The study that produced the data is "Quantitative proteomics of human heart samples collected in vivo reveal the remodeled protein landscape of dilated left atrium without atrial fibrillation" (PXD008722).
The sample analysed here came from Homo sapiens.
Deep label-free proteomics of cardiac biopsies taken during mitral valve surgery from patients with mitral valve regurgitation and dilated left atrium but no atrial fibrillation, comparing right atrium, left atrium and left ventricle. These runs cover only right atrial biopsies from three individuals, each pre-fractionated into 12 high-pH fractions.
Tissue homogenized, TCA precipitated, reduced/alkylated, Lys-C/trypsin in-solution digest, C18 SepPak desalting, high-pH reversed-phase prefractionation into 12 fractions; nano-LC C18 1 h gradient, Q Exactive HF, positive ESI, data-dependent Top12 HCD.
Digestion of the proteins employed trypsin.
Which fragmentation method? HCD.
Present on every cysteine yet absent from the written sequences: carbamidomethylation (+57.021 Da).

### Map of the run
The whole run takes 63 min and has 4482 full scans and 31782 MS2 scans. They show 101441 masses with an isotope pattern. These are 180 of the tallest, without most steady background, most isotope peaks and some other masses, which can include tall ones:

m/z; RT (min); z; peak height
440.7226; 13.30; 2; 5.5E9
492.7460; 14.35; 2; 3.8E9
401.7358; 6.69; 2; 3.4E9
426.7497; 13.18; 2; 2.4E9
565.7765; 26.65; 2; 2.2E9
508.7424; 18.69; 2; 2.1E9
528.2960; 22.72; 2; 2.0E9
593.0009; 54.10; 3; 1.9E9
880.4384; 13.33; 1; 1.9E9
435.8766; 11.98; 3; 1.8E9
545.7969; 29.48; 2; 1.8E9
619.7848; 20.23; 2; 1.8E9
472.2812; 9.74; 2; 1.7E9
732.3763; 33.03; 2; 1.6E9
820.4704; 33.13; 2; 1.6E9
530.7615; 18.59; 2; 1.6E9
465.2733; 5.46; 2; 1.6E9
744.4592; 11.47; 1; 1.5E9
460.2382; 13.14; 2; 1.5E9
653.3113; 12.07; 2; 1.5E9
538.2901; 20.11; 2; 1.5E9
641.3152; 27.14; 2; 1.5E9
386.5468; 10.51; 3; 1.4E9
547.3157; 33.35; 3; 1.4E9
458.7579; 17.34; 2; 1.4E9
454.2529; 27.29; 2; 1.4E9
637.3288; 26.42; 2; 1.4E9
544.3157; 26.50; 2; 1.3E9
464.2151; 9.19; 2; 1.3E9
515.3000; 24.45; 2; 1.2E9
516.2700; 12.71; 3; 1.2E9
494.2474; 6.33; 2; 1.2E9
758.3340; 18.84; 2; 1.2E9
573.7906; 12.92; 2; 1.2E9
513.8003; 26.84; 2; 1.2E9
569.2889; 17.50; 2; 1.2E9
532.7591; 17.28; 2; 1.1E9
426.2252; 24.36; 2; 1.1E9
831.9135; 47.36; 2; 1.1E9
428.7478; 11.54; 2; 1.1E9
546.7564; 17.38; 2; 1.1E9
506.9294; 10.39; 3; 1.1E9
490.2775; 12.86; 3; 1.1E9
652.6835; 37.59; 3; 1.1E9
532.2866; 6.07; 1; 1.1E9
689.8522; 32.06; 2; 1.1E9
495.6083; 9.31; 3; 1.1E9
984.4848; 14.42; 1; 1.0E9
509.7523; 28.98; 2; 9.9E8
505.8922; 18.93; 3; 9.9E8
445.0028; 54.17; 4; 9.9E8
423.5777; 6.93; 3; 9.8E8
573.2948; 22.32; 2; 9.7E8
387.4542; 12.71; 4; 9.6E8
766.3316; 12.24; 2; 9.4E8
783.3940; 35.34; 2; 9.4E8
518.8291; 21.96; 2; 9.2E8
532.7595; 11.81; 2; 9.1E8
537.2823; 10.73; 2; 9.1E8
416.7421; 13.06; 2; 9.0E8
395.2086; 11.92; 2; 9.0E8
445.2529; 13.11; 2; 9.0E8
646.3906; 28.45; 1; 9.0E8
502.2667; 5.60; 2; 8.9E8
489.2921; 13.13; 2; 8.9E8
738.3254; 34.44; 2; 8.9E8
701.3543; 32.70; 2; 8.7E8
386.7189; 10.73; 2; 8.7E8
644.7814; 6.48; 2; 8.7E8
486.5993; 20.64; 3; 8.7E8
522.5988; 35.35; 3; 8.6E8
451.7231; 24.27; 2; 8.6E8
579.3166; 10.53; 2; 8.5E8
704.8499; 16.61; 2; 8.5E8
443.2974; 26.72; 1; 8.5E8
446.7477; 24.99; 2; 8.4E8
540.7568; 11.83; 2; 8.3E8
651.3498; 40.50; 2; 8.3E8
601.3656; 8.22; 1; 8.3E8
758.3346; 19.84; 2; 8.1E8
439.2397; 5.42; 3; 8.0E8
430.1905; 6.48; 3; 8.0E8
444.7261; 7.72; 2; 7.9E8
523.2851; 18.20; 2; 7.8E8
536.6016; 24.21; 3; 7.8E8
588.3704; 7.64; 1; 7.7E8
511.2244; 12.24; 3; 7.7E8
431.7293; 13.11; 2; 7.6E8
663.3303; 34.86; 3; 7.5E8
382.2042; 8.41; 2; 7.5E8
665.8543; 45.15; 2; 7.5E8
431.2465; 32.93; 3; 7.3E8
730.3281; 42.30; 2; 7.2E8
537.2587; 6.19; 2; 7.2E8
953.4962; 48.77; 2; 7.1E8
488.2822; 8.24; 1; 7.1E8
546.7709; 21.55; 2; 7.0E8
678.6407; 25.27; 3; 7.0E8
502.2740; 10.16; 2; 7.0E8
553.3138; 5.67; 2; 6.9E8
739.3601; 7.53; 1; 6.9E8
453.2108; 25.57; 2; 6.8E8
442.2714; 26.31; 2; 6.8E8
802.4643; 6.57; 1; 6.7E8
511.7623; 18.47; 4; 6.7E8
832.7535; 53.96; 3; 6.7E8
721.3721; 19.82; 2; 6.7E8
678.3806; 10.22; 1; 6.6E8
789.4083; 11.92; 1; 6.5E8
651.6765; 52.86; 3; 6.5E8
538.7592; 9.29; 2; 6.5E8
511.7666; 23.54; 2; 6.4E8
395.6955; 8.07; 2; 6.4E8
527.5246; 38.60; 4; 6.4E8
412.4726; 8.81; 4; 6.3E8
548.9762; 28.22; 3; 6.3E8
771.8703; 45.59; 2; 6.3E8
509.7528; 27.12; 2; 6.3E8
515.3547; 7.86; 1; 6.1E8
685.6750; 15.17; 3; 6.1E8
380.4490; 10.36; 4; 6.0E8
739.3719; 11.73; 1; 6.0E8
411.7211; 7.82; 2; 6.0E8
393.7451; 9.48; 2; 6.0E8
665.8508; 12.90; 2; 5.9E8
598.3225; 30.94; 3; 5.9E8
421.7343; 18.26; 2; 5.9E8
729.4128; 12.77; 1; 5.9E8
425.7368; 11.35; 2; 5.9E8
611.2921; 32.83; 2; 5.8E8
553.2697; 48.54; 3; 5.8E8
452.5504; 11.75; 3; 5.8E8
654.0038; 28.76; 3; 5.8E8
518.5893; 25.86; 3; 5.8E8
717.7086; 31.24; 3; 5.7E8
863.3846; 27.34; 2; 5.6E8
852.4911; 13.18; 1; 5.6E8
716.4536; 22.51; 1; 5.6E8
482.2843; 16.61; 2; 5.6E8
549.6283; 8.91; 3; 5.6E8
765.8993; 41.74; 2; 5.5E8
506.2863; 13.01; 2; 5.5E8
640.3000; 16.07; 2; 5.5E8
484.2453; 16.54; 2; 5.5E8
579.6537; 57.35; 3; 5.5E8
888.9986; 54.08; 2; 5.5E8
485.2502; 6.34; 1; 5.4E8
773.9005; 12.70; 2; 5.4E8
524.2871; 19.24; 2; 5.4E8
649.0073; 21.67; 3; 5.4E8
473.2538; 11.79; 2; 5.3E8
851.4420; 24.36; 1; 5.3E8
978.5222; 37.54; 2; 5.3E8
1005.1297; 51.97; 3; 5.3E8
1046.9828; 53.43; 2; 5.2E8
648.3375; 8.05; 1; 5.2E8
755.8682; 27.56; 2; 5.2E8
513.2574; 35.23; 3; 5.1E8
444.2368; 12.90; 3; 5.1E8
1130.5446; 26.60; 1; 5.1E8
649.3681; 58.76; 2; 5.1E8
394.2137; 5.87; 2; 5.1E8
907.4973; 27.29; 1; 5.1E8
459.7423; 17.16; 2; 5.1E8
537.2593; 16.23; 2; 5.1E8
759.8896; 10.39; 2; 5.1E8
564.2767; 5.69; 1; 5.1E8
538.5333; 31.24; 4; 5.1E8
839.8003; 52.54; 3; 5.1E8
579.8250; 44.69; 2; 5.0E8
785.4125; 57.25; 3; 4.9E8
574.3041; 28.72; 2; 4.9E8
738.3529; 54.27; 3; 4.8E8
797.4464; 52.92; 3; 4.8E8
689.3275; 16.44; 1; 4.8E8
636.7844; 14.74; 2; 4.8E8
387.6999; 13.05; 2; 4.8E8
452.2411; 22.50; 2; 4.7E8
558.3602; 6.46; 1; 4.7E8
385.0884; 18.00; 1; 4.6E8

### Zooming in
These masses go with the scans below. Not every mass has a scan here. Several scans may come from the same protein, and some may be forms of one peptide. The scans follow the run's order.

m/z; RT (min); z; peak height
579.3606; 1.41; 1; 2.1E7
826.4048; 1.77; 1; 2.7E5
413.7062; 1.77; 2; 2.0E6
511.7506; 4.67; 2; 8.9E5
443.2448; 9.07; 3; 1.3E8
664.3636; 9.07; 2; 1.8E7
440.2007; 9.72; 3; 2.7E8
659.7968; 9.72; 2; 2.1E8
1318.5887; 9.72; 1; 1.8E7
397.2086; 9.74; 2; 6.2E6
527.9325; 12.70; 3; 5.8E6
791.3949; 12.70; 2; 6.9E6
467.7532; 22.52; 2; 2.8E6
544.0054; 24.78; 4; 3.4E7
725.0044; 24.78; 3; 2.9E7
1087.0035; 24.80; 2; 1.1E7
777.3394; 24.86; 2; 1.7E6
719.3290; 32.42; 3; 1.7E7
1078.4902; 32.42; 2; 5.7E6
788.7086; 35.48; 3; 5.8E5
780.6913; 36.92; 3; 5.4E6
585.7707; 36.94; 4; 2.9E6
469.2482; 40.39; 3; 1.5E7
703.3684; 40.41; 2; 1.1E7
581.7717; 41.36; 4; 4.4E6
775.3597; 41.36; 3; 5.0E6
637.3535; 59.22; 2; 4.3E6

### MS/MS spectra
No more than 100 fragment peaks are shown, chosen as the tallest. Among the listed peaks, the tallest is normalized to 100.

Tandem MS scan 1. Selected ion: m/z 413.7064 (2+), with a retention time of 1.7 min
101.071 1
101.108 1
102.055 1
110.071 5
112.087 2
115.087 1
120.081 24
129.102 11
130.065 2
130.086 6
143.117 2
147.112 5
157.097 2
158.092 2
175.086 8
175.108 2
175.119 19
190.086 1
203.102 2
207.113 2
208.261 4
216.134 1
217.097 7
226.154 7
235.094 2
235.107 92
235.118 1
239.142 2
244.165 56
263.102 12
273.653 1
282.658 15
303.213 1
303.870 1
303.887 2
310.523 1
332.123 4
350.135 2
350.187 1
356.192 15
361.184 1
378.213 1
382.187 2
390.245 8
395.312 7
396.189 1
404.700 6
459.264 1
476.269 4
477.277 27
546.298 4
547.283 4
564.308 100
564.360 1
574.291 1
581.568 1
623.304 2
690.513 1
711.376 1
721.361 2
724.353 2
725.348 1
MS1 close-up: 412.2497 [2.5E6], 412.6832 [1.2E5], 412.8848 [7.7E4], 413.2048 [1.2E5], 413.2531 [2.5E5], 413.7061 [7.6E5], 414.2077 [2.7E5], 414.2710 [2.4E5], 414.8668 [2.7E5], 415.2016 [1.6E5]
Assignment: DFSSSKR
Certainty: secure
Annotated peaks: y1 = 175.119 | y2 = 303.213 | y3 = 390.245 | y4 = 477.277 | y4 2+ = 239.142 | y5 = 564.308 | y5 2+ = 282.658 | y6 = 711.376 | y6 2+ = 356.192 | b2 = 263.102 | b3 = 350.135 | y1-NH3 = 158.092 | y4-H2O = 459.264 | y5-H2O = 546.298 | y5-NH3 = 547.283 | y5-H2O 2+ = 273.653 | b3-H2O = 332.123 | a2 = 235.107 | parent-H2O 2+ = 404.700 | SK internal = 216.134 | K immonium = 101.108 | R-NH3 immonium = 112.087 | F immonium = 120.081

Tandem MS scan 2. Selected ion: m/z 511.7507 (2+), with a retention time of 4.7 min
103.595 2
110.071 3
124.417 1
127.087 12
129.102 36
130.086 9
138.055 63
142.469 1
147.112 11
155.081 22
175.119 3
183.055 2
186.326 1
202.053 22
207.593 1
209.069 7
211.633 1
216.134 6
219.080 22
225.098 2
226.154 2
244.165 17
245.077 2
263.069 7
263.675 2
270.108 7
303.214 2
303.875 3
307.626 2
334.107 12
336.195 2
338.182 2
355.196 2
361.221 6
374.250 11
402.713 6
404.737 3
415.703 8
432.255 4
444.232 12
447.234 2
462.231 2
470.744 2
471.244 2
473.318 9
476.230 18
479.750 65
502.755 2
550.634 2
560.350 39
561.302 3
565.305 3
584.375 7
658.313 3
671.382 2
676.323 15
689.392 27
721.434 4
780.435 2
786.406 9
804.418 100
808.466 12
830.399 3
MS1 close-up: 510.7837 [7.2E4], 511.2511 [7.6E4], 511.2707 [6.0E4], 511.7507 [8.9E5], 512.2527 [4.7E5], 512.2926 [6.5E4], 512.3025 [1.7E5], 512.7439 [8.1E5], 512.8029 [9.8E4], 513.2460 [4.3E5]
Assignment: AM[Oxidation]DESVARK
Certainty: secure
Annotated peaks: y1 = 147.112 | y2 = 303.214 | y3 = 374.250 | y4 = 473.318 | y5 = 560.350 | y6 = 689.392 | y7 = 804.418 | y7 2+ = 402.713 | y8 2+ = 476.230 | b2 = 219.080 | b3 = 334.107 | y1-H2O = 129.102 | y1-NH3 = 130.086 | y6-H2O = 671.382 | y6-H2O 2+ = 336.195 | y7-H2O = 786.406 | y8-CH4SO 2+ = 444.232 | b2-CH4SO = 155.081 | b3-CH4SO = 270.108 | parent-CH4SO 2+ = 479.750 | DE internal = 245.077 | M[Oxidation]D internal = 263.069
Probable second peptide in the scan: SKSHLVQPK/2 at m/z 512.30, with b2 = 216.134 | y2 = 244.165 | y5 = 584.375 | y6 = 721.434 | b7 = 780.435 | y7 = 808.466

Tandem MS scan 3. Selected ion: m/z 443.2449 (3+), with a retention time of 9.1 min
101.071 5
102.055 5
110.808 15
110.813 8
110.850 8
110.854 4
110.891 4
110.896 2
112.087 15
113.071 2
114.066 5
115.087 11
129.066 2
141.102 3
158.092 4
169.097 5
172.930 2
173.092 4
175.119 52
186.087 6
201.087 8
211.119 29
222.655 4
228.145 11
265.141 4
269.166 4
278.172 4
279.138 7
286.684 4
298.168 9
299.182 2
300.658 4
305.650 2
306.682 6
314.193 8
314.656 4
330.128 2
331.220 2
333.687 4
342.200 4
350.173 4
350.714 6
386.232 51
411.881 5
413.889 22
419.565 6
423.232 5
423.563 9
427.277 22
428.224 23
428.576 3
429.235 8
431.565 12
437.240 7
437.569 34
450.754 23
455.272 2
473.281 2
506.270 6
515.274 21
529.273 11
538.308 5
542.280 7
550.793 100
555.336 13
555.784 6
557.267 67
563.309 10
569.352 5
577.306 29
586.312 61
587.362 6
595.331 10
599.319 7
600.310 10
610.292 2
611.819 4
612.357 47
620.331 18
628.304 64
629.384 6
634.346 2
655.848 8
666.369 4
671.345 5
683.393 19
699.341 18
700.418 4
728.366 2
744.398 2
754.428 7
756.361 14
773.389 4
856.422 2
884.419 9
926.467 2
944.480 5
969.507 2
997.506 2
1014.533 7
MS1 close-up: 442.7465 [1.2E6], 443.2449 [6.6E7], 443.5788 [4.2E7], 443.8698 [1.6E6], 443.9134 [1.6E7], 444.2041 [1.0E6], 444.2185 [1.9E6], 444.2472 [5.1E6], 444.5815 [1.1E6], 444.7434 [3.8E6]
Assignment: ARAEEAAGQLRR
Certainty: secure
Annotated peaks: y1 = 175.119 | y2 = 331.220 | y3 2+ = 222.655 | y4 2+ = 286.684 | y5 = 629.384 | y6 = 700.418 | y6 2+ = 350.714 | y7 2+ = 386.232 | y8 2+ = 450.754 | y9 2+ = 515.274 | y10 2+ = 550.793 | y11 3+ = 419.565 | b2 = 228.145 | b3 = 299.182 | b4 = 428.224 | b5 = 557.267 | b5 2+ = 279.138 | b6 = 628.304 | b6 2+ = 314.656 | b7 = 699.341 | b7 2+ = 350.173 | b8 = 756.361 | b9 = 884.419 | b10 = 997.506 | b11 2+ = 577.306 | y1-NH3 = 158.092 | y2-NH3 = 314.193 | y3-NH3 = 427.277 | y4-NH3 = 555.336 | y4-NH3 2+ = 278.172 | y5-NH3 = 612.357 | y5-NH3 2+ = 306.682 | y6-NH3 = 683.393 | y6-NH3 2+ = 342.200 | y7-NH3 = 754.428 | y9-H2O 2+ = 506.270 | y10-NH3 2+ = 542.280 | y11-NH3 2+ = 620.331 | b2-NH3 = 211.119 | b6-H2O = 610.292 | b6-H2O 2+ = 305.650 | a5 = 529.273 | a6 = 600.310 | a7 = 671.345 | a8 = 728.366 | a9 = 856.422 | a10 = 969.507 | parent-H2O 3+ = 437.240 | parent-NH3 3+ = 437.569 | AG internal = 129.066 | AE-CO internal = 173.092 | GQ internal = 186.087 | AE internal = 201.087 | AEE internal = 330.128 | GQLR internal = 455.272 | Q immonium = 101.071 | E immonium = 102.055 | R-NH3 immonium = 112.087

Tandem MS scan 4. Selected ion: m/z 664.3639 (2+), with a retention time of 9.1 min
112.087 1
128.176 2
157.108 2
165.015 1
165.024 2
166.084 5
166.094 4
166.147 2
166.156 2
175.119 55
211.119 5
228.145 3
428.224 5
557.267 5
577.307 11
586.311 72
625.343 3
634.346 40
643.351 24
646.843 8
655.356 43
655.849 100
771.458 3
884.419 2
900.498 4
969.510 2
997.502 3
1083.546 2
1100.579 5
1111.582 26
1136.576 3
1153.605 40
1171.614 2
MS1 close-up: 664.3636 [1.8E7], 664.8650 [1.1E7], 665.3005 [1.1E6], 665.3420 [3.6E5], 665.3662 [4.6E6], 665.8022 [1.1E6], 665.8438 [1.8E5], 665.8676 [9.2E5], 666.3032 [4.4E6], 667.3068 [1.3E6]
Same neutral mass as scan 3, at another charge and at about the same time. The peaks in common include that scan's b2, b4, b5, b9, b10, b11 2+ and y1.
Assignment: ARAEEAAGQLRR
Certainty: secure
Annotated peaks: y1 = 175.119 | y7 = 771.458 | y8 = 900.498 | y10 = 1100.579 | b2 = 228.145 | b4 = 428.224 | b5 = 557.267 | b9 = 884.419 | b10 = 997.502 | b11 = 1153.605 | b11 2+ = 577.307 | y1-H2O = 157.108 | y10-NH3 = 1083.546 | b2-NH3 = 211.119 | b11-NH3 = 1136.576 | a10 = 969.510 | parent-H2O 2+ = 655.356 | parent-NH3 2+ = 655.849 | R-NH3 immonium = 112.087

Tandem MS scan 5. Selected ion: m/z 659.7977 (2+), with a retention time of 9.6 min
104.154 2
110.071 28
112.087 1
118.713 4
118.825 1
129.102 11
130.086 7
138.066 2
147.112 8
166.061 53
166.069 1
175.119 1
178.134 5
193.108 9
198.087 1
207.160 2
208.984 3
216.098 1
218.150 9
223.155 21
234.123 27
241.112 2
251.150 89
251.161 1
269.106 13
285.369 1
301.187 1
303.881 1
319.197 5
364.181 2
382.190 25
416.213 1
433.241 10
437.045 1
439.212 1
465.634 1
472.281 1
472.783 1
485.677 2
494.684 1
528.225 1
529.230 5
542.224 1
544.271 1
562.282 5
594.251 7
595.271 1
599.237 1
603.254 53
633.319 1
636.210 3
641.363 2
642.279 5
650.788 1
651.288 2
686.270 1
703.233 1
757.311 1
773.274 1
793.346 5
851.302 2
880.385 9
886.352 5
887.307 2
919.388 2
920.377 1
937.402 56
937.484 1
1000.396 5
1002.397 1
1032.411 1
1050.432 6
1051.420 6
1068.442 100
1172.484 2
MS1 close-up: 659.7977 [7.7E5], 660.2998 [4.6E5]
Assignment: IHMGSCAENTAK
Certainty: secure
Annotated peaks: y1 = 147.112 | y2 = 218.150 | y3 = 319.197 | y4 = 433.241 | y5 = 562.282 | y6 = 633.319 | y7 = 793.346 | y8 = 880.385 | y9 = 937.402 | y10 = 1068.442 | y11 2+ = 603.254 | b2 = 251.150 | b3 = 382.190 | b4 = 439.212 | b6 = 686.270 | b7 = 757.311 | b8 = 886.352 | b9 = 1000.396 | b11 = 1172.484 | y1-H2O = 129.102 | y1-NH3 = 130.086 | y3-H2O = 301.187 | y4-NH3 = 416.213 | y5-H2O = 544.271 | y9-H2O = 919.388 | y9-NH3 = 920.377 | y10-H2O = 1050.432 | y10-NH3 = 1051.420 | y11-H2O 2+ = 594.251 | b3-H2O = 364.181 | b10-H2O 2+ = 542.224 | a2 = 223.155 | parent-H2O 2+ = 650.788 | parent-NH3 2+ = 651.288 | NT-H2O internal = 198.087 | NT internal = 216.098 | HM-CO internal = 241.112 | HM internal = 269.106 | H immonium = 110.071

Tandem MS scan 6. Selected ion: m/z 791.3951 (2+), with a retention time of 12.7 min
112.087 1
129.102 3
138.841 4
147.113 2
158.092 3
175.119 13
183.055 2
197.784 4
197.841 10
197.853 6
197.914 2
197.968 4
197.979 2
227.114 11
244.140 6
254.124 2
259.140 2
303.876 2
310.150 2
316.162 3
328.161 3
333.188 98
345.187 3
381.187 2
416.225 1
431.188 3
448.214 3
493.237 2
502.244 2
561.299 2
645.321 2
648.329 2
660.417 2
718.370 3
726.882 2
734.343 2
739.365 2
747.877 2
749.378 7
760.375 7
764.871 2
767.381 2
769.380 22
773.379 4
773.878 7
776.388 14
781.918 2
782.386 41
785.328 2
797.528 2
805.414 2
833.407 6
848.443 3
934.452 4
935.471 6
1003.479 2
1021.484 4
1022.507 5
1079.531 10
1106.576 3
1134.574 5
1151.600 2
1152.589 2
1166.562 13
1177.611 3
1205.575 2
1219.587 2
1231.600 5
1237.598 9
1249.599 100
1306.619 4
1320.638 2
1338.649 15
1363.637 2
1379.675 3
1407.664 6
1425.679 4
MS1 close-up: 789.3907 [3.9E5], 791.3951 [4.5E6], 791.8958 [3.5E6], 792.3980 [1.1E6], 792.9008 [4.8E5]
Assignment: SRTASGSSVTSLDGTR
Certainty: secure
Annotated peaks: y1 = 175.119 | y3 = 333.188 | y4 = 448.214 | y5 = 561.299 | y6 = 648.329 | y7 = 749.378 | y8 = 848.443 | y9 = 935.471 | y10 = 1022.507 | y11 = 1079.531 | y12 = 1166.562 | y13 = 1237.598 | y14 = 1338.649 | y15 2+ = 747.877 | b2 = 244.140 | b3 = 345.187 | b4 = 416.225 | b8 = 734.343 | b9 = 833.407 | b10 = 934.452 | b11 = 1021.484 | b12 = 1134.574 | b13 = 1249.599 | b14 = 1306.619 | b15 = 1407.664 | y1-NH3 = 158.092 | y2-NH3 = 259.140 | y3-NH3 = 316.162 | y4-NH3 = 431.188 | y13-H2O = 1219.587 | y14-H2O = 1320.638 | y15-NH3 2+ = 739.365 | b2-NH3 = 227.114 | b3-NH3 = 328.161 | b11-H2O = 1003.479 | b11-H2O 2+ = 502.244 | b13-H2O = 1231.600 | a9 = 805.414 | a12 = 1106.576 | a15 = 1379.675 | parent-H2O 2+ = 782.386 | R-NH3 immonium = 112.087

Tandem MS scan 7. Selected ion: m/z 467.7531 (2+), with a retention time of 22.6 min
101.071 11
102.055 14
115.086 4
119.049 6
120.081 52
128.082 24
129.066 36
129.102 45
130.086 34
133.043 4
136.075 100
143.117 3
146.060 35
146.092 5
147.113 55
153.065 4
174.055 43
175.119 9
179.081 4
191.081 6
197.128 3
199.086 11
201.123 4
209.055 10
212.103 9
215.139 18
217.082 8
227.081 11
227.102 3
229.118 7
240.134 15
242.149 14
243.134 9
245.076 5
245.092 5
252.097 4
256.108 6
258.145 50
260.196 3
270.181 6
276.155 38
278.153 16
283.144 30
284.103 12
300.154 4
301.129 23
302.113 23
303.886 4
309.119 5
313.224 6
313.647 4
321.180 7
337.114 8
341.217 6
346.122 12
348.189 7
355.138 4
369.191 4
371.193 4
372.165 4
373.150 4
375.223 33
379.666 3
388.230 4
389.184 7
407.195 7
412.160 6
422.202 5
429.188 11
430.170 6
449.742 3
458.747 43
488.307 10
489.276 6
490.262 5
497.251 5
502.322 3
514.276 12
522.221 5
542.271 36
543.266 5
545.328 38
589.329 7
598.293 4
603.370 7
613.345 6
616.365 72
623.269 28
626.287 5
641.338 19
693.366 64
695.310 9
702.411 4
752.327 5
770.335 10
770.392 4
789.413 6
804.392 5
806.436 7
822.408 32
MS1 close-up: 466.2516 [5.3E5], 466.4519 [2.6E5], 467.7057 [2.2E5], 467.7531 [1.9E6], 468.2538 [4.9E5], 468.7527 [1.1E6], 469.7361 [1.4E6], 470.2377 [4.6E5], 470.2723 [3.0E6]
Assignment: QW[Trp->Kynurenin]AGLVEK
Certainty: probable
Annotated peaks: y1 = 147.113 | y2 = 276.155 | y3 = 375.223 | y4 = 488.307 | y5 = 545.328 | y6 = 616.365 | y7 = 806.436 | y1-H2O = 129.102 | y1-NH3 = 130.086 | y2-H2O = 258.145 | y7-NH3 = 789.413 | b2-H2O = 301.129 | b2-NH3 = 302.113 | b3-H2O = 372.165 | b3-NH3 = 373.150 | b4-H2O = 429.188 | b4-NH3 = 430.170 | b5-H2O = 542.271 | b6-H2O = 641.338 | a1 = 101.071 | parent-H2O 2+ = 458.747 | AGL internal = 242.149 | GLV internal = 270.181 | AGLV internal = 341.217 | E immonium = 102.055

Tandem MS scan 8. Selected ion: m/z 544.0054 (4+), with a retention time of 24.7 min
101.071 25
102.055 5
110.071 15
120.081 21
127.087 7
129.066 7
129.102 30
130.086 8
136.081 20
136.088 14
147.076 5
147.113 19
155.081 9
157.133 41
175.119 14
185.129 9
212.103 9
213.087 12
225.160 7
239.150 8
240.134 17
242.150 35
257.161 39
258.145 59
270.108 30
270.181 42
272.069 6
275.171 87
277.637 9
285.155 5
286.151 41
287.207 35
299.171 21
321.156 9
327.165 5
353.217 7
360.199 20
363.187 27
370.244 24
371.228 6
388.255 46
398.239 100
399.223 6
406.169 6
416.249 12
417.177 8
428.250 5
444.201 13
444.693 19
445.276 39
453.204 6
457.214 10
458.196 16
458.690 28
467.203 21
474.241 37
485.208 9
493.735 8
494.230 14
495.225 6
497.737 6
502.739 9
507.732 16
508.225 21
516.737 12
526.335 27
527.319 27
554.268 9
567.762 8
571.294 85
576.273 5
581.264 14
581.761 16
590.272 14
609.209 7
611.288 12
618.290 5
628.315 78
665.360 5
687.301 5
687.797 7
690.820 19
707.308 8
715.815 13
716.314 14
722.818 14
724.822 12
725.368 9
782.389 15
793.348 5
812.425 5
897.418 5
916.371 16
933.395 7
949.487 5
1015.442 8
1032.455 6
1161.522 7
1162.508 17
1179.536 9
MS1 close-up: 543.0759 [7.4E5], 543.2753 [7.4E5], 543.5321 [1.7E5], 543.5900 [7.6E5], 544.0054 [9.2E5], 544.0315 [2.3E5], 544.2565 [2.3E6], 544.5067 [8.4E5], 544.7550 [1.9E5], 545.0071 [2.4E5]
Assignment: QCEAHLGHVFPDGPGPNGQR
Certainty: secure
Annotated peaks: y1 = 175.119 | y3 = 360.199 | y4 = 474.241 | y5 = 571.294 | y5 2+ = 286.151 | y6 = 628.315 | y7 = 725.368 | y7 2+ = 363.187 | y8 = 782.389 | y9 = 897.418 | y10 2+ = 497.737 | b8 = 933.395 | b8 2+ = 467.203 | b9 2+ = 516.737 | b10 = 1179.536 | b10 2+ = 590.272 | b13 2+ = 724.822 | y4-NH3 = 457.214 | y5-NH3 = 554.268 | y5-NH3 2+ = 277.637 | y6-NH3 = 611.288 | b2-NH3 = 272.069 | b5-NH3 = 609.209 | b8-NH3 = 916.371 | b8-H2O 2+ = 458.196 | b8-NH3 2+ = 458.690 | b9-NH3 = 1015.442 | b9-H2O 2+ = 507.732 | b9-NH3 2+ = 508.225 | b10-H2O = 1161.522 | b10-NH3 = 1162.508 | b10-H2O 2+ = 581.264 | b10-NH3 2+ = 581.761 | b12-H2O 2+ = 687.301 | b12-NH3 2+ = 687.797 | b13-H2O 2+ = 715.815 | b13-NH3 2+ = 716.314 | b15-NH3 2+ = 793.348 | a1 = 101.071 | GP-CO internal = 127.087 | GP internal = 155.081 | PN internal = 212.103 | PD internal = 213.087 | PDG internal = 270.108 | FPDG internal = 417.177 | E immonium = 102.055 | H immonium = 110.071 | F immonium = 120.081

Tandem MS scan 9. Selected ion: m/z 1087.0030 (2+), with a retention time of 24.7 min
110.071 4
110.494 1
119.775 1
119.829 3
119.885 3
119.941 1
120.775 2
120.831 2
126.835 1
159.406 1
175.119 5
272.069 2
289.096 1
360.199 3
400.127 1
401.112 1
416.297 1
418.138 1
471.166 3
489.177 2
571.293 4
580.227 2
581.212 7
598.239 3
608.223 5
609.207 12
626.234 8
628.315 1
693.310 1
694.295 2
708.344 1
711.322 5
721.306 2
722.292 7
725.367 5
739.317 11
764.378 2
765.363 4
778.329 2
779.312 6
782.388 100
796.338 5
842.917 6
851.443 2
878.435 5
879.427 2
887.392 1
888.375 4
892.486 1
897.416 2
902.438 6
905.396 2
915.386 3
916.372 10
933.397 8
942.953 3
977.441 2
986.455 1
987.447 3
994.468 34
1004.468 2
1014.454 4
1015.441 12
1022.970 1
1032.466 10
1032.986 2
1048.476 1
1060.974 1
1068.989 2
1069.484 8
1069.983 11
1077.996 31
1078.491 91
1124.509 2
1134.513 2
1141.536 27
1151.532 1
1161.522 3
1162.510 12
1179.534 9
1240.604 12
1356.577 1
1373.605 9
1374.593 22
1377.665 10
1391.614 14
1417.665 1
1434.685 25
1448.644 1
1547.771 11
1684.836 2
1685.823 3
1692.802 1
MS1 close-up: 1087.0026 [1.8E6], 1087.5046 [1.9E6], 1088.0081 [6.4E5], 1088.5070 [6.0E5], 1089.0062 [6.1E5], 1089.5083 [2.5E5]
The same neutral mass as scan 8, at another charge and at about the same time. The peaks in common include scan 8's b10, y1, y3, y5, y6, y7, y8 and y9.
Assignment: QCEAHLGHVFPDGPGPNGQR
Certainty: secure
Annotated peaks: y1 = 175.119 | y3 = 360.199 | y5 = 571.293 | y6 = 628.315 | y7 = 725.367 | y8 = 782.388 | y9 = 897.416 | y10 = 994.468 | y11 = 1141.536 | y12 = 1240.604 | y13 = 1377.665 | y14 = 1434.685 | y15 = 1547.771 | y16 = 1684.836 | y16 2+ = 842.917 | y17 2+ = 878.435 | y18 2+ = 942.953 | y19 2+ = 1022.970 | b2 = 289.096 | b3 = 418.138 | b4 = 489.177 | b5 = 626.234 | b6 = 739.317 | b7 = 796.338 | b8 = 933.397 | b9 = 1032.466 | b10 = 1179.534 | b12 = 1391.614 | b13 = 1448.644 | y7-NH3 = 708.344 | y8-NH3 = 765.363 | y10-NH3 = 977.441 | y11-NH3 = 1124.509 | y14-NH3 = 1417.665 | b2-NH3 = 272.069 | b3-H2O = 400.127 | b3-NH3 = 401.112 | b4-H2O = 471.166 | b5-H2O = 608.223 | b5-NH3 = 609.207 | b6-H2O = 721.306 | b6-NH3 = 722.292 | b7-H2O = 778.329 | b7-NH3 = 779.312 | b8-H2O = 915.386 | b8-NH3 = 916.372 | b9-H2O = 1014.454 | b9-NH3 = 1015.441 | b10-H2O = 1161.522 | b10-NH3 = 1162.510 | b12-H2O = 1373.605 | b12-NH3 = 1374.593 | a5 = 598.239 | a6 = 711.322 | a9 = 1004.468 | a10 = 1151.532 | parent-H2O 2+ = 1077.996 | parent-NH3 2+ = 1078.491 | H immonium = 110.071

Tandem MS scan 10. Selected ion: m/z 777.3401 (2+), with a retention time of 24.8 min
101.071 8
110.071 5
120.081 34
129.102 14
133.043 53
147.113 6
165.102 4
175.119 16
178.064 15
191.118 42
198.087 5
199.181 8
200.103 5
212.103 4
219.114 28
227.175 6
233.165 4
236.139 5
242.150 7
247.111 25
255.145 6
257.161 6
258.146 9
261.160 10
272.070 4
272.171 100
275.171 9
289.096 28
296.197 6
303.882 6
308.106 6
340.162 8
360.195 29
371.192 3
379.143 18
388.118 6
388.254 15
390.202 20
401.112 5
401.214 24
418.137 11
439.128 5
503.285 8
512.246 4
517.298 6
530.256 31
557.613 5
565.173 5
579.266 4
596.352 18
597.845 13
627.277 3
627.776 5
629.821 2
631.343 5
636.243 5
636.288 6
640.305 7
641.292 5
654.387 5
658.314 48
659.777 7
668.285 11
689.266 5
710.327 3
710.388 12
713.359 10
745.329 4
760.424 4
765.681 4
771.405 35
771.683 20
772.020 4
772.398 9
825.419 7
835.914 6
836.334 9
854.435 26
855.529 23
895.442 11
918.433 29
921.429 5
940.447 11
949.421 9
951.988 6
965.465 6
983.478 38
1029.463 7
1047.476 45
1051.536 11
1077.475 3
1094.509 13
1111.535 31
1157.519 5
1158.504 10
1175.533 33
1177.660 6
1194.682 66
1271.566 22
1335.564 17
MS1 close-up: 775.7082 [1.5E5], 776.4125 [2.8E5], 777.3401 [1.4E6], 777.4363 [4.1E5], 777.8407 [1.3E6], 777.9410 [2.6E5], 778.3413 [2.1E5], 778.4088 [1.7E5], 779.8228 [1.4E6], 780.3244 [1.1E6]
Assignment: AFCQEM[Oxidation]LQEEPR
Certainty: secure
Annotated peaks: y1 = 175.119 | y2 = 272.171 | y3 = 401.214 | y4 = 530.256 | y5 = 658.314 | y6 = 771.405 | y7 = 918.433 | y8 = 1047.476 | y9 = 1175.533 | y10 = 1335.564 | y10 2+ = 668.285 | b2 = 219.114 | b3 = 379.143 | b5 = 636.243 | y2-NH3 = 255.145 | y4-H2O = 512.246 | y5-H2O = 640.305 | y5-NH3 = 641.292 | y7-CH4SO = 854.435 | y8-CH4SO = 983.478 | y8-H2O = 1029.463 | y9-CH4SO = 1111.535 | y9-H2O = 1157.519 | y9-NH3 = 1158.504 | y9-H2O 2+ = 579.266 | y10-CH4SO = 1271.566 | y10-CH4SO 2+ = 636.288 | y10-NH3 2+ = 659.777 | a2 = 191.118 | LQ internal = 242.150 | CQ internal = 289.096 | FC internal = 308.106 | LQE internal = 371.192 | CQE internal = 418.137 | CQEM[Oxidation] internal = 565.173 | Q immonium = 101.071 | F immonium = 120.081 | C(cam) immonium = 133.043

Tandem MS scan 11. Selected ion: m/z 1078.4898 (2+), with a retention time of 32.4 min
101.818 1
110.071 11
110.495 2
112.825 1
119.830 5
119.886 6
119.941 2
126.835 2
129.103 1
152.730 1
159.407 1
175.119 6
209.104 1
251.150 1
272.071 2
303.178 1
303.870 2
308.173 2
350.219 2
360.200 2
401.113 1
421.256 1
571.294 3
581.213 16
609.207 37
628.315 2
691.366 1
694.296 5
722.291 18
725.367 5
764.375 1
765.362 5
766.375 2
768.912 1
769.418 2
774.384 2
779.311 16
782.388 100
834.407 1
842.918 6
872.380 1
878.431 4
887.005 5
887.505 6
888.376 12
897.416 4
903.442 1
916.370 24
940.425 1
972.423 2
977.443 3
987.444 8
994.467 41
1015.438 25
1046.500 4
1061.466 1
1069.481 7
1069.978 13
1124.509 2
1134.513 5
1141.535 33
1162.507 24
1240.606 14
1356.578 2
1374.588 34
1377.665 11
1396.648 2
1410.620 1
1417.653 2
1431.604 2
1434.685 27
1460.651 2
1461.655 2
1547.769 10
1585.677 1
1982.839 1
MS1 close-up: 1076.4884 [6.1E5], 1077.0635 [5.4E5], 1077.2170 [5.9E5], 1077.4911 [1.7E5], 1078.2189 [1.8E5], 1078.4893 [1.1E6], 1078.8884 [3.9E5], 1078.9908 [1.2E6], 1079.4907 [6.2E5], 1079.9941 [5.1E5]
Against scan 9, the neutral mass is about 17.03 Da lighter. Shared peaks include scan 9's y10, y11, y12, y13, y14, y15, y16 2+ and y17 2+. Moved by the same mass: scan 9's b2 to 272.071, b3 to 401.113, b5 to 609.207, b6 to 722.291, b7 to 779.311.
Assignment: [Gln->pyro-Glu]-QCEAHLGHVFPDGPGPNGQR
Certainty: secure
Annotated peaks: y1 = 175.119 | y2 = 303.178 | y3 = 360.200 | y5 = 571.294 | y6 = 628.315 | y7 = 725.367 | y8 = 782.388 | y9 = 897.416 | y10 = 994.467 | y11 = 1141.535 | y12 = 1240.606 | y13 = 1377.665 | y14 = 1434.685 | y15 = 1547.769 | y15 2+ = 774.384 | y16 2+ = 842.918 | y17 2+ = 878.431 | b2 = 272.071 | b3 = 401.113 | b5 = 609.207 | b6 = 722.291 | b7 = 779.311 | b8 = 916.370 | b9 = 1015.438 | b10 = 1162.507 | b12 = 1374.588 | b13 = 1431.604 | b15 = 1585.677 | y8-NH3 = 765.362 | y10-NH3 = 977.443 | y11-NH3 = 1124.509 | y14-NH3 = 1417.653 | y16-NH3 2+ = 834.407 | b12-H2O = 1356.578 | a5 = 581.213 | a6 = 694.296 | a8 = 888.376 | a9 = 987.444 | a10 = 1134.513 | parent-H2O 2+ = 1069.481 | parent-NH3 2+ = 1069.978 | AH internal = 209.104 | HL internal = 251.150 | HLG internal = 308.173 | H immonium = 110.071

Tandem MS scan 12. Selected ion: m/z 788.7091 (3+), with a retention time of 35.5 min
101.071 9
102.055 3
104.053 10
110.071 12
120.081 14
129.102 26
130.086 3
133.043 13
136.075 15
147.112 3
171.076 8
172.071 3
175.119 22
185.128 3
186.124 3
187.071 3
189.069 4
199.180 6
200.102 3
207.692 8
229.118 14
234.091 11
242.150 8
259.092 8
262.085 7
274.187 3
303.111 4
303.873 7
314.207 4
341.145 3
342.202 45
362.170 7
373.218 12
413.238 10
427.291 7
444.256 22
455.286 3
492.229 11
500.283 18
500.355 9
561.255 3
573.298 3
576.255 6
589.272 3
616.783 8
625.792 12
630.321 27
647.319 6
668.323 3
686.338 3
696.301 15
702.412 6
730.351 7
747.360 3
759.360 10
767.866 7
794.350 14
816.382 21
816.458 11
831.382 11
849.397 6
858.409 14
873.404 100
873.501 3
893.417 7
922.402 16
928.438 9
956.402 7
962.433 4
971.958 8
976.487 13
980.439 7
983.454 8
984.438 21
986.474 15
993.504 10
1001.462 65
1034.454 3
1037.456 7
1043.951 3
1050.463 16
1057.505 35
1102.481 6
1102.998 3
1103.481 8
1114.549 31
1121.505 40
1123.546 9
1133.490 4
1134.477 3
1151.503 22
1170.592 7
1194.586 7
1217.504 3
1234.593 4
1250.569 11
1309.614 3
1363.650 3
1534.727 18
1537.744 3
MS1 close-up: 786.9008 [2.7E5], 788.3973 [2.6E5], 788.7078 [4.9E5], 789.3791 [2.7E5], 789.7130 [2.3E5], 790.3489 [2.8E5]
Assignment: EEVKEAYMGNVLQGGEGQ[Deamidated]APTR
Certainty: secure
Annotated peaks: y1 = 175.119 | y3 = 373.218 | y4 = 444.256 | y5 = 573.298 | y6 = 630.321 | y7 = 759.360 | y8 = 816.382 | y9 = 873.404 | y10 = 1001.462 | y11 = 1114.549 | b2 = 259.092 | b6 = 686.338 | b7 = 849.397 | b8 = 980.439 | b9 = 1037.456 | b10 = 1151.503 | b10 2+ = 576.255 | b11 = 1250.569 | b11 2+ = 625.792 | b12 = 1363.650 | y10-H2O = 983.454 | y10-NH3 = 984.438 | y10-H2O 2+ = 492.229 | b6-H2O = 668.323 | b7-H2O = 831.382 | b8-H2O = 962.433 | b10-H2O = 1133.490 | b10-NH3 = 1134.477 | b11-H2O 2+ = 616.783 | a1 = 102.055 | GN internal = 172.071 | GE internal = 187.071 | MG internal = 189.069 | EV internal = 229.118 | LQ internal = 242.150 | MGN internal = 303.111 | Q immonium = 101.071 | M immonium = 104.053 | Y immonium = 136.075

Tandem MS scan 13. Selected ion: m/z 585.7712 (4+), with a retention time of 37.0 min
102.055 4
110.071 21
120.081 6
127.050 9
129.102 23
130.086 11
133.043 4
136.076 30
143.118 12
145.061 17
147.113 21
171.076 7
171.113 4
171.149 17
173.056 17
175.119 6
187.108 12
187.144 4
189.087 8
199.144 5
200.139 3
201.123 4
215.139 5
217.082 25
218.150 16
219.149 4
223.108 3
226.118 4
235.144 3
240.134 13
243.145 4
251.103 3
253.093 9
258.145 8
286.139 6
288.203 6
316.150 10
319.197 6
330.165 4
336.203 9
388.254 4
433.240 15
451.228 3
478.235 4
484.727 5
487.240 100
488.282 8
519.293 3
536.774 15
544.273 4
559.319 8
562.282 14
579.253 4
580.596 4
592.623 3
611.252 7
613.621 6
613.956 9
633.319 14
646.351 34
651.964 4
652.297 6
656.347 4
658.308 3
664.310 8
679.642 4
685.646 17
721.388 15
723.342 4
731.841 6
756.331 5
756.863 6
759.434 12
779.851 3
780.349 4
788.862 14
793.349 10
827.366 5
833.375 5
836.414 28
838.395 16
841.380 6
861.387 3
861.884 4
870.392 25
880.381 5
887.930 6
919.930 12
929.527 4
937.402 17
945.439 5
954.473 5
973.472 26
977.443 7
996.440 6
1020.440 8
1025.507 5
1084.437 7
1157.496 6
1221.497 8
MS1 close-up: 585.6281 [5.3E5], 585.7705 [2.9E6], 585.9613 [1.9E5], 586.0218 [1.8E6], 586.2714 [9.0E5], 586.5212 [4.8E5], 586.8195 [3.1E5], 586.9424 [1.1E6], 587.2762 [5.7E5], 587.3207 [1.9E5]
Relative to scan 5, the neutral mass is about 1021.47 Da heavier. Recurring here: that scan's y2, y3, y4, y5, y6, y7, y8 and y9.
Assignment: DGLTDVYNKIHM[Oxidation]GSCAENTAK
Certainty: secure
Annotated peaks: y1 = 147.113 | y2 = 218.150 | y3 = 319.197 | y4 = 433.240 | y5 = 562.282 | y6 = 633.319 | y7 = 793.349 | y8 = 880.381 | y9 = 937.402 | y10 = 1084.437 | y11 = 1221.497 | y11 2+ = 611.252 | y13 2+ = 731.841 | y14 2+ = 788.862 | y15 2+ = 870.392 | y15 3+ = 580.596 | y16 2+ = 919.930 | y16 3+ = 613.621 | y17 2+ = 977.443 | y17 3+ = 651.964 | y18 3+ = 685.646 | y19 3+ = 723.342 | b2 = 173.056 | b3 = 286.139 | y1-H2O = 129.102 | y1-NH3 = 130.086 | y2-H2O = 200.139 | y2-NH3 = 201.123 | y5-H2O = 544.273 | y10-CH4SO = 1020.440 | y11-CH4SO = 1157.496 | y11-CH4SO 2+ = 579.253 | y14-CH4SO 2+ = 756.863 | y14-H2O 2+ = 779.851 | y14-NH3 2+ = 780.349 | y15-CH4SO 2+ = 838.395 | y15-H2O 2+ = 861.387 | y15-NH3 2+ = 861.884 | y16-CH4SO 2+ = 887.930 | y17-CH4SO 2+ = 945.439 | a2 = 145.061 | a3 = 258.145 | TDV internal = 316.150 | LTD internal = 330.165 | YNKI internal = 519.293 | E immonium = 102.055 | H immonium = 110.071 | C(cam) immonium = 133.043 | Y immonium = 136.076 | y16 3+ 13C = 613.956 | y17 3+ 13C = 652.297

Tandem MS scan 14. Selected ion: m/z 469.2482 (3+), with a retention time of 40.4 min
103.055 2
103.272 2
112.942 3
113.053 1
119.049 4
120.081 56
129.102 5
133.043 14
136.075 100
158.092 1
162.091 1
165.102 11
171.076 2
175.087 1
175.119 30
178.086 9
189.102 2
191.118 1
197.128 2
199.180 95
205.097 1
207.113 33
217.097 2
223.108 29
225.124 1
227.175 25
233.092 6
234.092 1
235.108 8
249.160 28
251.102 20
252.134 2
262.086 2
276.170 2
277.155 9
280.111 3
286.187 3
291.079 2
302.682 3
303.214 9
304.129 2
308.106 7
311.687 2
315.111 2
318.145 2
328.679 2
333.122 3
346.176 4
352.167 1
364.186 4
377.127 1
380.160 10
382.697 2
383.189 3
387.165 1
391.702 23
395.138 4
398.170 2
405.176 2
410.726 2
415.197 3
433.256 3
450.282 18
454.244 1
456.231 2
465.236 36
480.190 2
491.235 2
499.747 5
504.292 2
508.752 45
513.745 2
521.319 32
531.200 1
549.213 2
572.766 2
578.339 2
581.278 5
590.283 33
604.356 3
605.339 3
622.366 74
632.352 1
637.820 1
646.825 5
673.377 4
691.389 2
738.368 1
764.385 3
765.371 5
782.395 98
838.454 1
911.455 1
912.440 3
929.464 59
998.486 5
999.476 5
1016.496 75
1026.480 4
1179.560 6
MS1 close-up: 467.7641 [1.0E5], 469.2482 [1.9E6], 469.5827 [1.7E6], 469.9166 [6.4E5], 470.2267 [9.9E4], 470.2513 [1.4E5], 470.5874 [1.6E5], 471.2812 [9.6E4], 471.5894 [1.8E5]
Assignment: ILYSFCTAFKR
Certainty: secure
Annotated peaks: y1 = 175.119 | y2 = 303.214 | y3 = 450.282 | y4 = 521.319 | y5 = 622.366 | y5 2+ = 311.687 | y6 = 782.395 | y6 2+ = 391.702 | y7 = 929.464 | y7 2+ = 465.236 | y8 = 1016.496 | y8 2+ = 508.752 | y9 = 1179.560 | y9 2+ = 590.283 | y10 2+ = 646.825 | b2 = 227.175 | y1-NH3 = 158.092 | y2-NH3 = 286.187 | y3-NH3 = 433.256 | y4-NH3 = 504.292 | y5-H2O = 604.356 | y5-NH3 = 605.339 | y5-H2O 2+ = 302.682 | y6-H2O = 764.385 | y6-NH3 = 765.371 | y6-H2O 2+ = 382.697 | y6-NH3 2+ = 383.189 | y7-H2O = 911.455 | y7-NH3 = 912.440 | y7-H2O 2+ = 456.231 | y8-H2O = 998.486 | y8-NH3 = 999.476 | y8-H2O 2+ = 499.747 | y9-H2O 2+ = 581.278 | y10-H2O 2+ = 637.820 | a2 = 199.180 | SF-CO internal = 207.113 | SF-H2O internal = 217.097 | YS-CO internal = 223.108 | YS-H2O internal = 233.092 | CT-CO internal = 234.092 | SF internal = 235.108 | LY-CO internal = 249.160 | YS internal = 251.102 | CT internal = 262.086 | FK internal = 276.170 | LY internal = 277.155 | FC-CO internal = 280.111 | FC internal = 308.106 | CTA-H2O internal = 315.111 | CTA internal = 333.122 | LYS-H2O internal = 346.176 | LYS internal = 364.186 | SFC-H2O internal = 377.127 | YSF-H2O internal = 380.160 | SFC internal = 395.138 | YSF internal = 398.170 | FCTA internal = 480.190 | F immonium = 120.081 | C(cam) immonium = 133.043 | Y immonium = 136.075

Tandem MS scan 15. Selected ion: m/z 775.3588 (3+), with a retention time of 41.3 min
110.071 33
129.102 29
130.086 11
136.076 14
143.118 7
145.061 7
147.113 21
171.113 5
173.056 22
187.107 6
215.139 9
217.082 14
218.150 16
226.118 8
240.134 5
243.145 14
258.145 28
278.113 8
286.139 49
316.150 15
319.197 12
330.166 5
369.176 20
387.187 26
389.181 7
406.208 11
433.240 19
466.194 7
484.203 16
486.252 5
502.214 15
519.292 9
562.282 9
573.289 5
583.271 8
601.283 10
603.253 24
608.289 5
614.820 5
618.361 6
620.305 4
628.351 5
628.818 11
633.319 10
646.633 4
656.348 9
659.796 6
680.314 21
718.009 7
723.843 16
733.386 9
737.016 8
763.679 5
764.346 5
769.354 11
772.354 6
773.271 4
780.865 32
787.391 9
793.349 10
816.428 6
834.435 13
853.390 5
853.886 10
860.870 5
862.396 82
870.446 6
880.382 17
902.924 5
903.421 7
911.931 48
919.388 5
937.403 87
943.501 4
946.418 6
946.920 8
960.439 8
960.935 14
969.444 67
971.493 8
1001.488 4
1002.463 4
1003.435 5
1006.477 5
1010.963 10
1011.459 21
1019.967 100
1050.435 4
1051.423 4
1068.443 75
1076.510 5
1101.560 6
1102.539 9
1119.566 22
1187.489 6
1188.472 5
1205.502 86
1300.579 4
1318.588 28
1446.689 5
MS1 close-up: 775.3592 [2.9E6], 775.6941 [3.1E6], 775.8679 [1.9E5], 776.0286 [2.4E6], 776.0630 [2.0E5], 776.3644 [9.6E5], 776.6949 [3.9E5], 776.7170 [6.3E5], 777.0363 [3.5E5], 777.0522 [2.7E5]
Against scan 13, the neutral mass is about 16.00 Da lighter. Shared peaks include scan 13's y2, y3, y4, y5, y6, y7, y8 and y9. Moved by the same mass, divided by the ion's charge: that scan's y10 to 1068.443, y11 to 1205.502, y11 2+ to 603.253, y13 2+ to 723.843, y14 2+ to 780.865.
Assignment: DGLTDVYNKIHMGSCAENTAK
Certainty: secure
Annotated peaks: y1 = 147.113 | y2 = 218.150 | y3 = 319.197 | y4 = 433.240 | y5 = 562.282 | y6 = 633.319 | y7 = 793.349 | y8 = 880.382 | y9 = 937.403 | y10 = 1068.443 | y11 = 1205.502 | y11 2+ = 603.253 | y12 = 1318.588 | y12 2+ = 659.796 | y13 = 1446.689 | y13 2+ = 723.843 | y14 2+ = 780.865 | y15 2+ = 862.396 | y16 2+ = 911.931 | y17 2+ = 969.444 | y18 2+ = 1019.967 | y18 3+ = 680.314 | y19 2+ = 1076.510 | y19 3+ = 718.009 | y20 3+ = 737.016 | b2 = 173.056 | b3 = 286.139 | b4 = 387.187 | b5 = 502.214 | b6 = 601.283 | b7 = 764.346 | b9 = 1006.477 | b10 = 1119.566 | b11 2+ = 628.818 | b17 2+ = 946.418 | b18 2+ = 1003.435 | y1-H2O = 129.102 | y1-NH3 = 130.086 | y9-H2O = 919.388 | y10-H2O = 1050.435 | y10-NH3 = 1051.423 | y11-H2O = 1187.489 | y11-NH3 = 1188.472 | y12-H2O = 1300.579 | y14-NH3 2+ = 772.354 | y15-H2O 2+ = 853.390 | y15-NH3 2+ = 853.886 | y16-H2O 2+ = 902.924 | y16-NH3 2+ = 903.421 | y17-H2O 2+ = 960.439 | y17-NH3 2+ = 960.935 | y18-H2O 2+ = 1010.963 | y18-NH3 2+ = 1011.459 | b4-H2O = 369.176 | b5-H2O = 484.203 | b6-H2O = 583.271 | b10-H2O = 1101.560 | b10-NH3 = 1102.539 | b11-NH3 2+ = 620.305 | a2 = 145.061 | a3 = 258.145 | a6 = 573.289 | parent-H2O 3+ = 769.354 | GL-CO internal = 143.118 | GL internal = 171.113 | LT internal = 215.139 | TD internal = 217.082 | NK internal = 243.145 | YN internal = 278.113 | TDV internal = 316.150 | LTD internal = 330.166 | YNK internal = 406.208 | YNKI internal = 519.292 | H immonium = 110.071 | Y immonium = 136.076 | b17 2+ 13C = 946.920

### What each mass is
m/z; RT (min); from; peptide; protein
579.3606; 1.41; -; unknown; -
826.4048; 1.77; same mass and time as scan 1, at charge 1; DFSSSKR; STXBP1
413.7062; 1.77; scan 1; DFSSSKR; STXBP1
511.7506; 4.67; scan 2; AM[Oxidation]DESVARK; RDH14
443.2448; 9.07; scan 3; ARAEEAAGQLRR; RDH14
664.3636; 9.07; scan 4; ARAEEAAGQLRR; RDH14
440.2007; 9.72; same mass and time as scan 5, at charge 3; IHMGSCAENTAK; ACAT1
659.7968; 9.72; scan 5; IHMGSCAENTAK; ACAT1
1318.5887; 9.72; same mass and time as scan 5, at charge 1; IHMGSCAENTAK; ACAT1
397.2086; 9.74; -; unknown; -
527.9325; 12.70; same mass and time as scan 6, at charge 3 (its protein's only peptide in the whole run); SRTASGSSVTSLDGTR; NDRG1 (rests on one peptide)
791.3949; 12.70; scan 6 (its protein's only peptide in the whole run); SRTASGSSVTSLDGTR; NDRG1 (rests on one peptide)
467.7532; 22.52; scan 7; QW[Trp->Kynurenin]AGLVEK; APOE
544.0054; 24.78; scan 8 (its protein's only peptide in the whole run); QCEAHLGHVFPDGPGPNGQR; MSRB2 (rests on one peptide)
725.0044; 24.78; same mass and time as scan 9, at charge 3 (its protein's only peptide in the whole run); QCEAHLGHVFPDGPGPNGQR; MSRB2 (rests on one peptide)
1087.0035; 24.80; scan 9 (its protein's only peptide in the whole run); QCEAHLGHVFPDGPGPNGQR; MSRB2 (rests on one peptide)
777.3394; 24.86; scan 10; AFCQEM[Oxidation]LQEEPR; RDH14
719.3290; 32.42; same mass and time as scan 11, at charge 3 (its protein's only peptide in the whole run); [Gln->pyro-Glu]-QCEAHLGHVFPDGPGPNGQR; MSRB2 (rests on one peptide)
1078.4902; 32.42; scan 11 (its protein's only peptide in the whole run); [Gln->pyro-Glu]-QCEAHLGHVFPDGPGPNGQR; MSRB2 (rests on one peptide)
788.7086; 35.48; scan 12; EEVKEAYMGNVLQGGEGQ[Deamidated]APTR; ACAT1
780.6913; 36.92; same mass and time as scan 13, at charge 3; DGLTDVYNKIHM[Oxidation]GSCAENTAK; ACAT1
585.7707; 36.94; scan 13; DGLTDVYNKIHM[Oxidation]GSCAENTAK; ACAT1
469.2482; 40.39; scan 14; ILYSFCTAFKR; RABGAP1L
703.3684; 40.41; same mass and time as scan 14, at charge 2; ILYSFCTAFKR; RABGAP1L
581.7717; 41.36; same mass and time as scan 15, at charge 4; DGLTDVYNKIHMGSCAENTAK; ACAT1
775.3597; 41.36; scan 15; DGLTDVYNKIHMGSCAENTAK; ACAT1
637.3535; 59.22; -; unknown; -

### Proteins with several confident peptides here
- Scans 2, 3, 4 and 10: 3 peptides of Retinol dehydrogenase 14 (RDH14, Q9HBH5). These scans cover residues 78-89, 124-135 and 315-323 of its 336 residues.
- Scans 5, 12, 13 and 15: 3 peptides of Acetyl-CoA acetyltransferase, mitochondrial (ACAT1, P24752). These scans cover residues 84-105 and 182-202 of its 427 residues.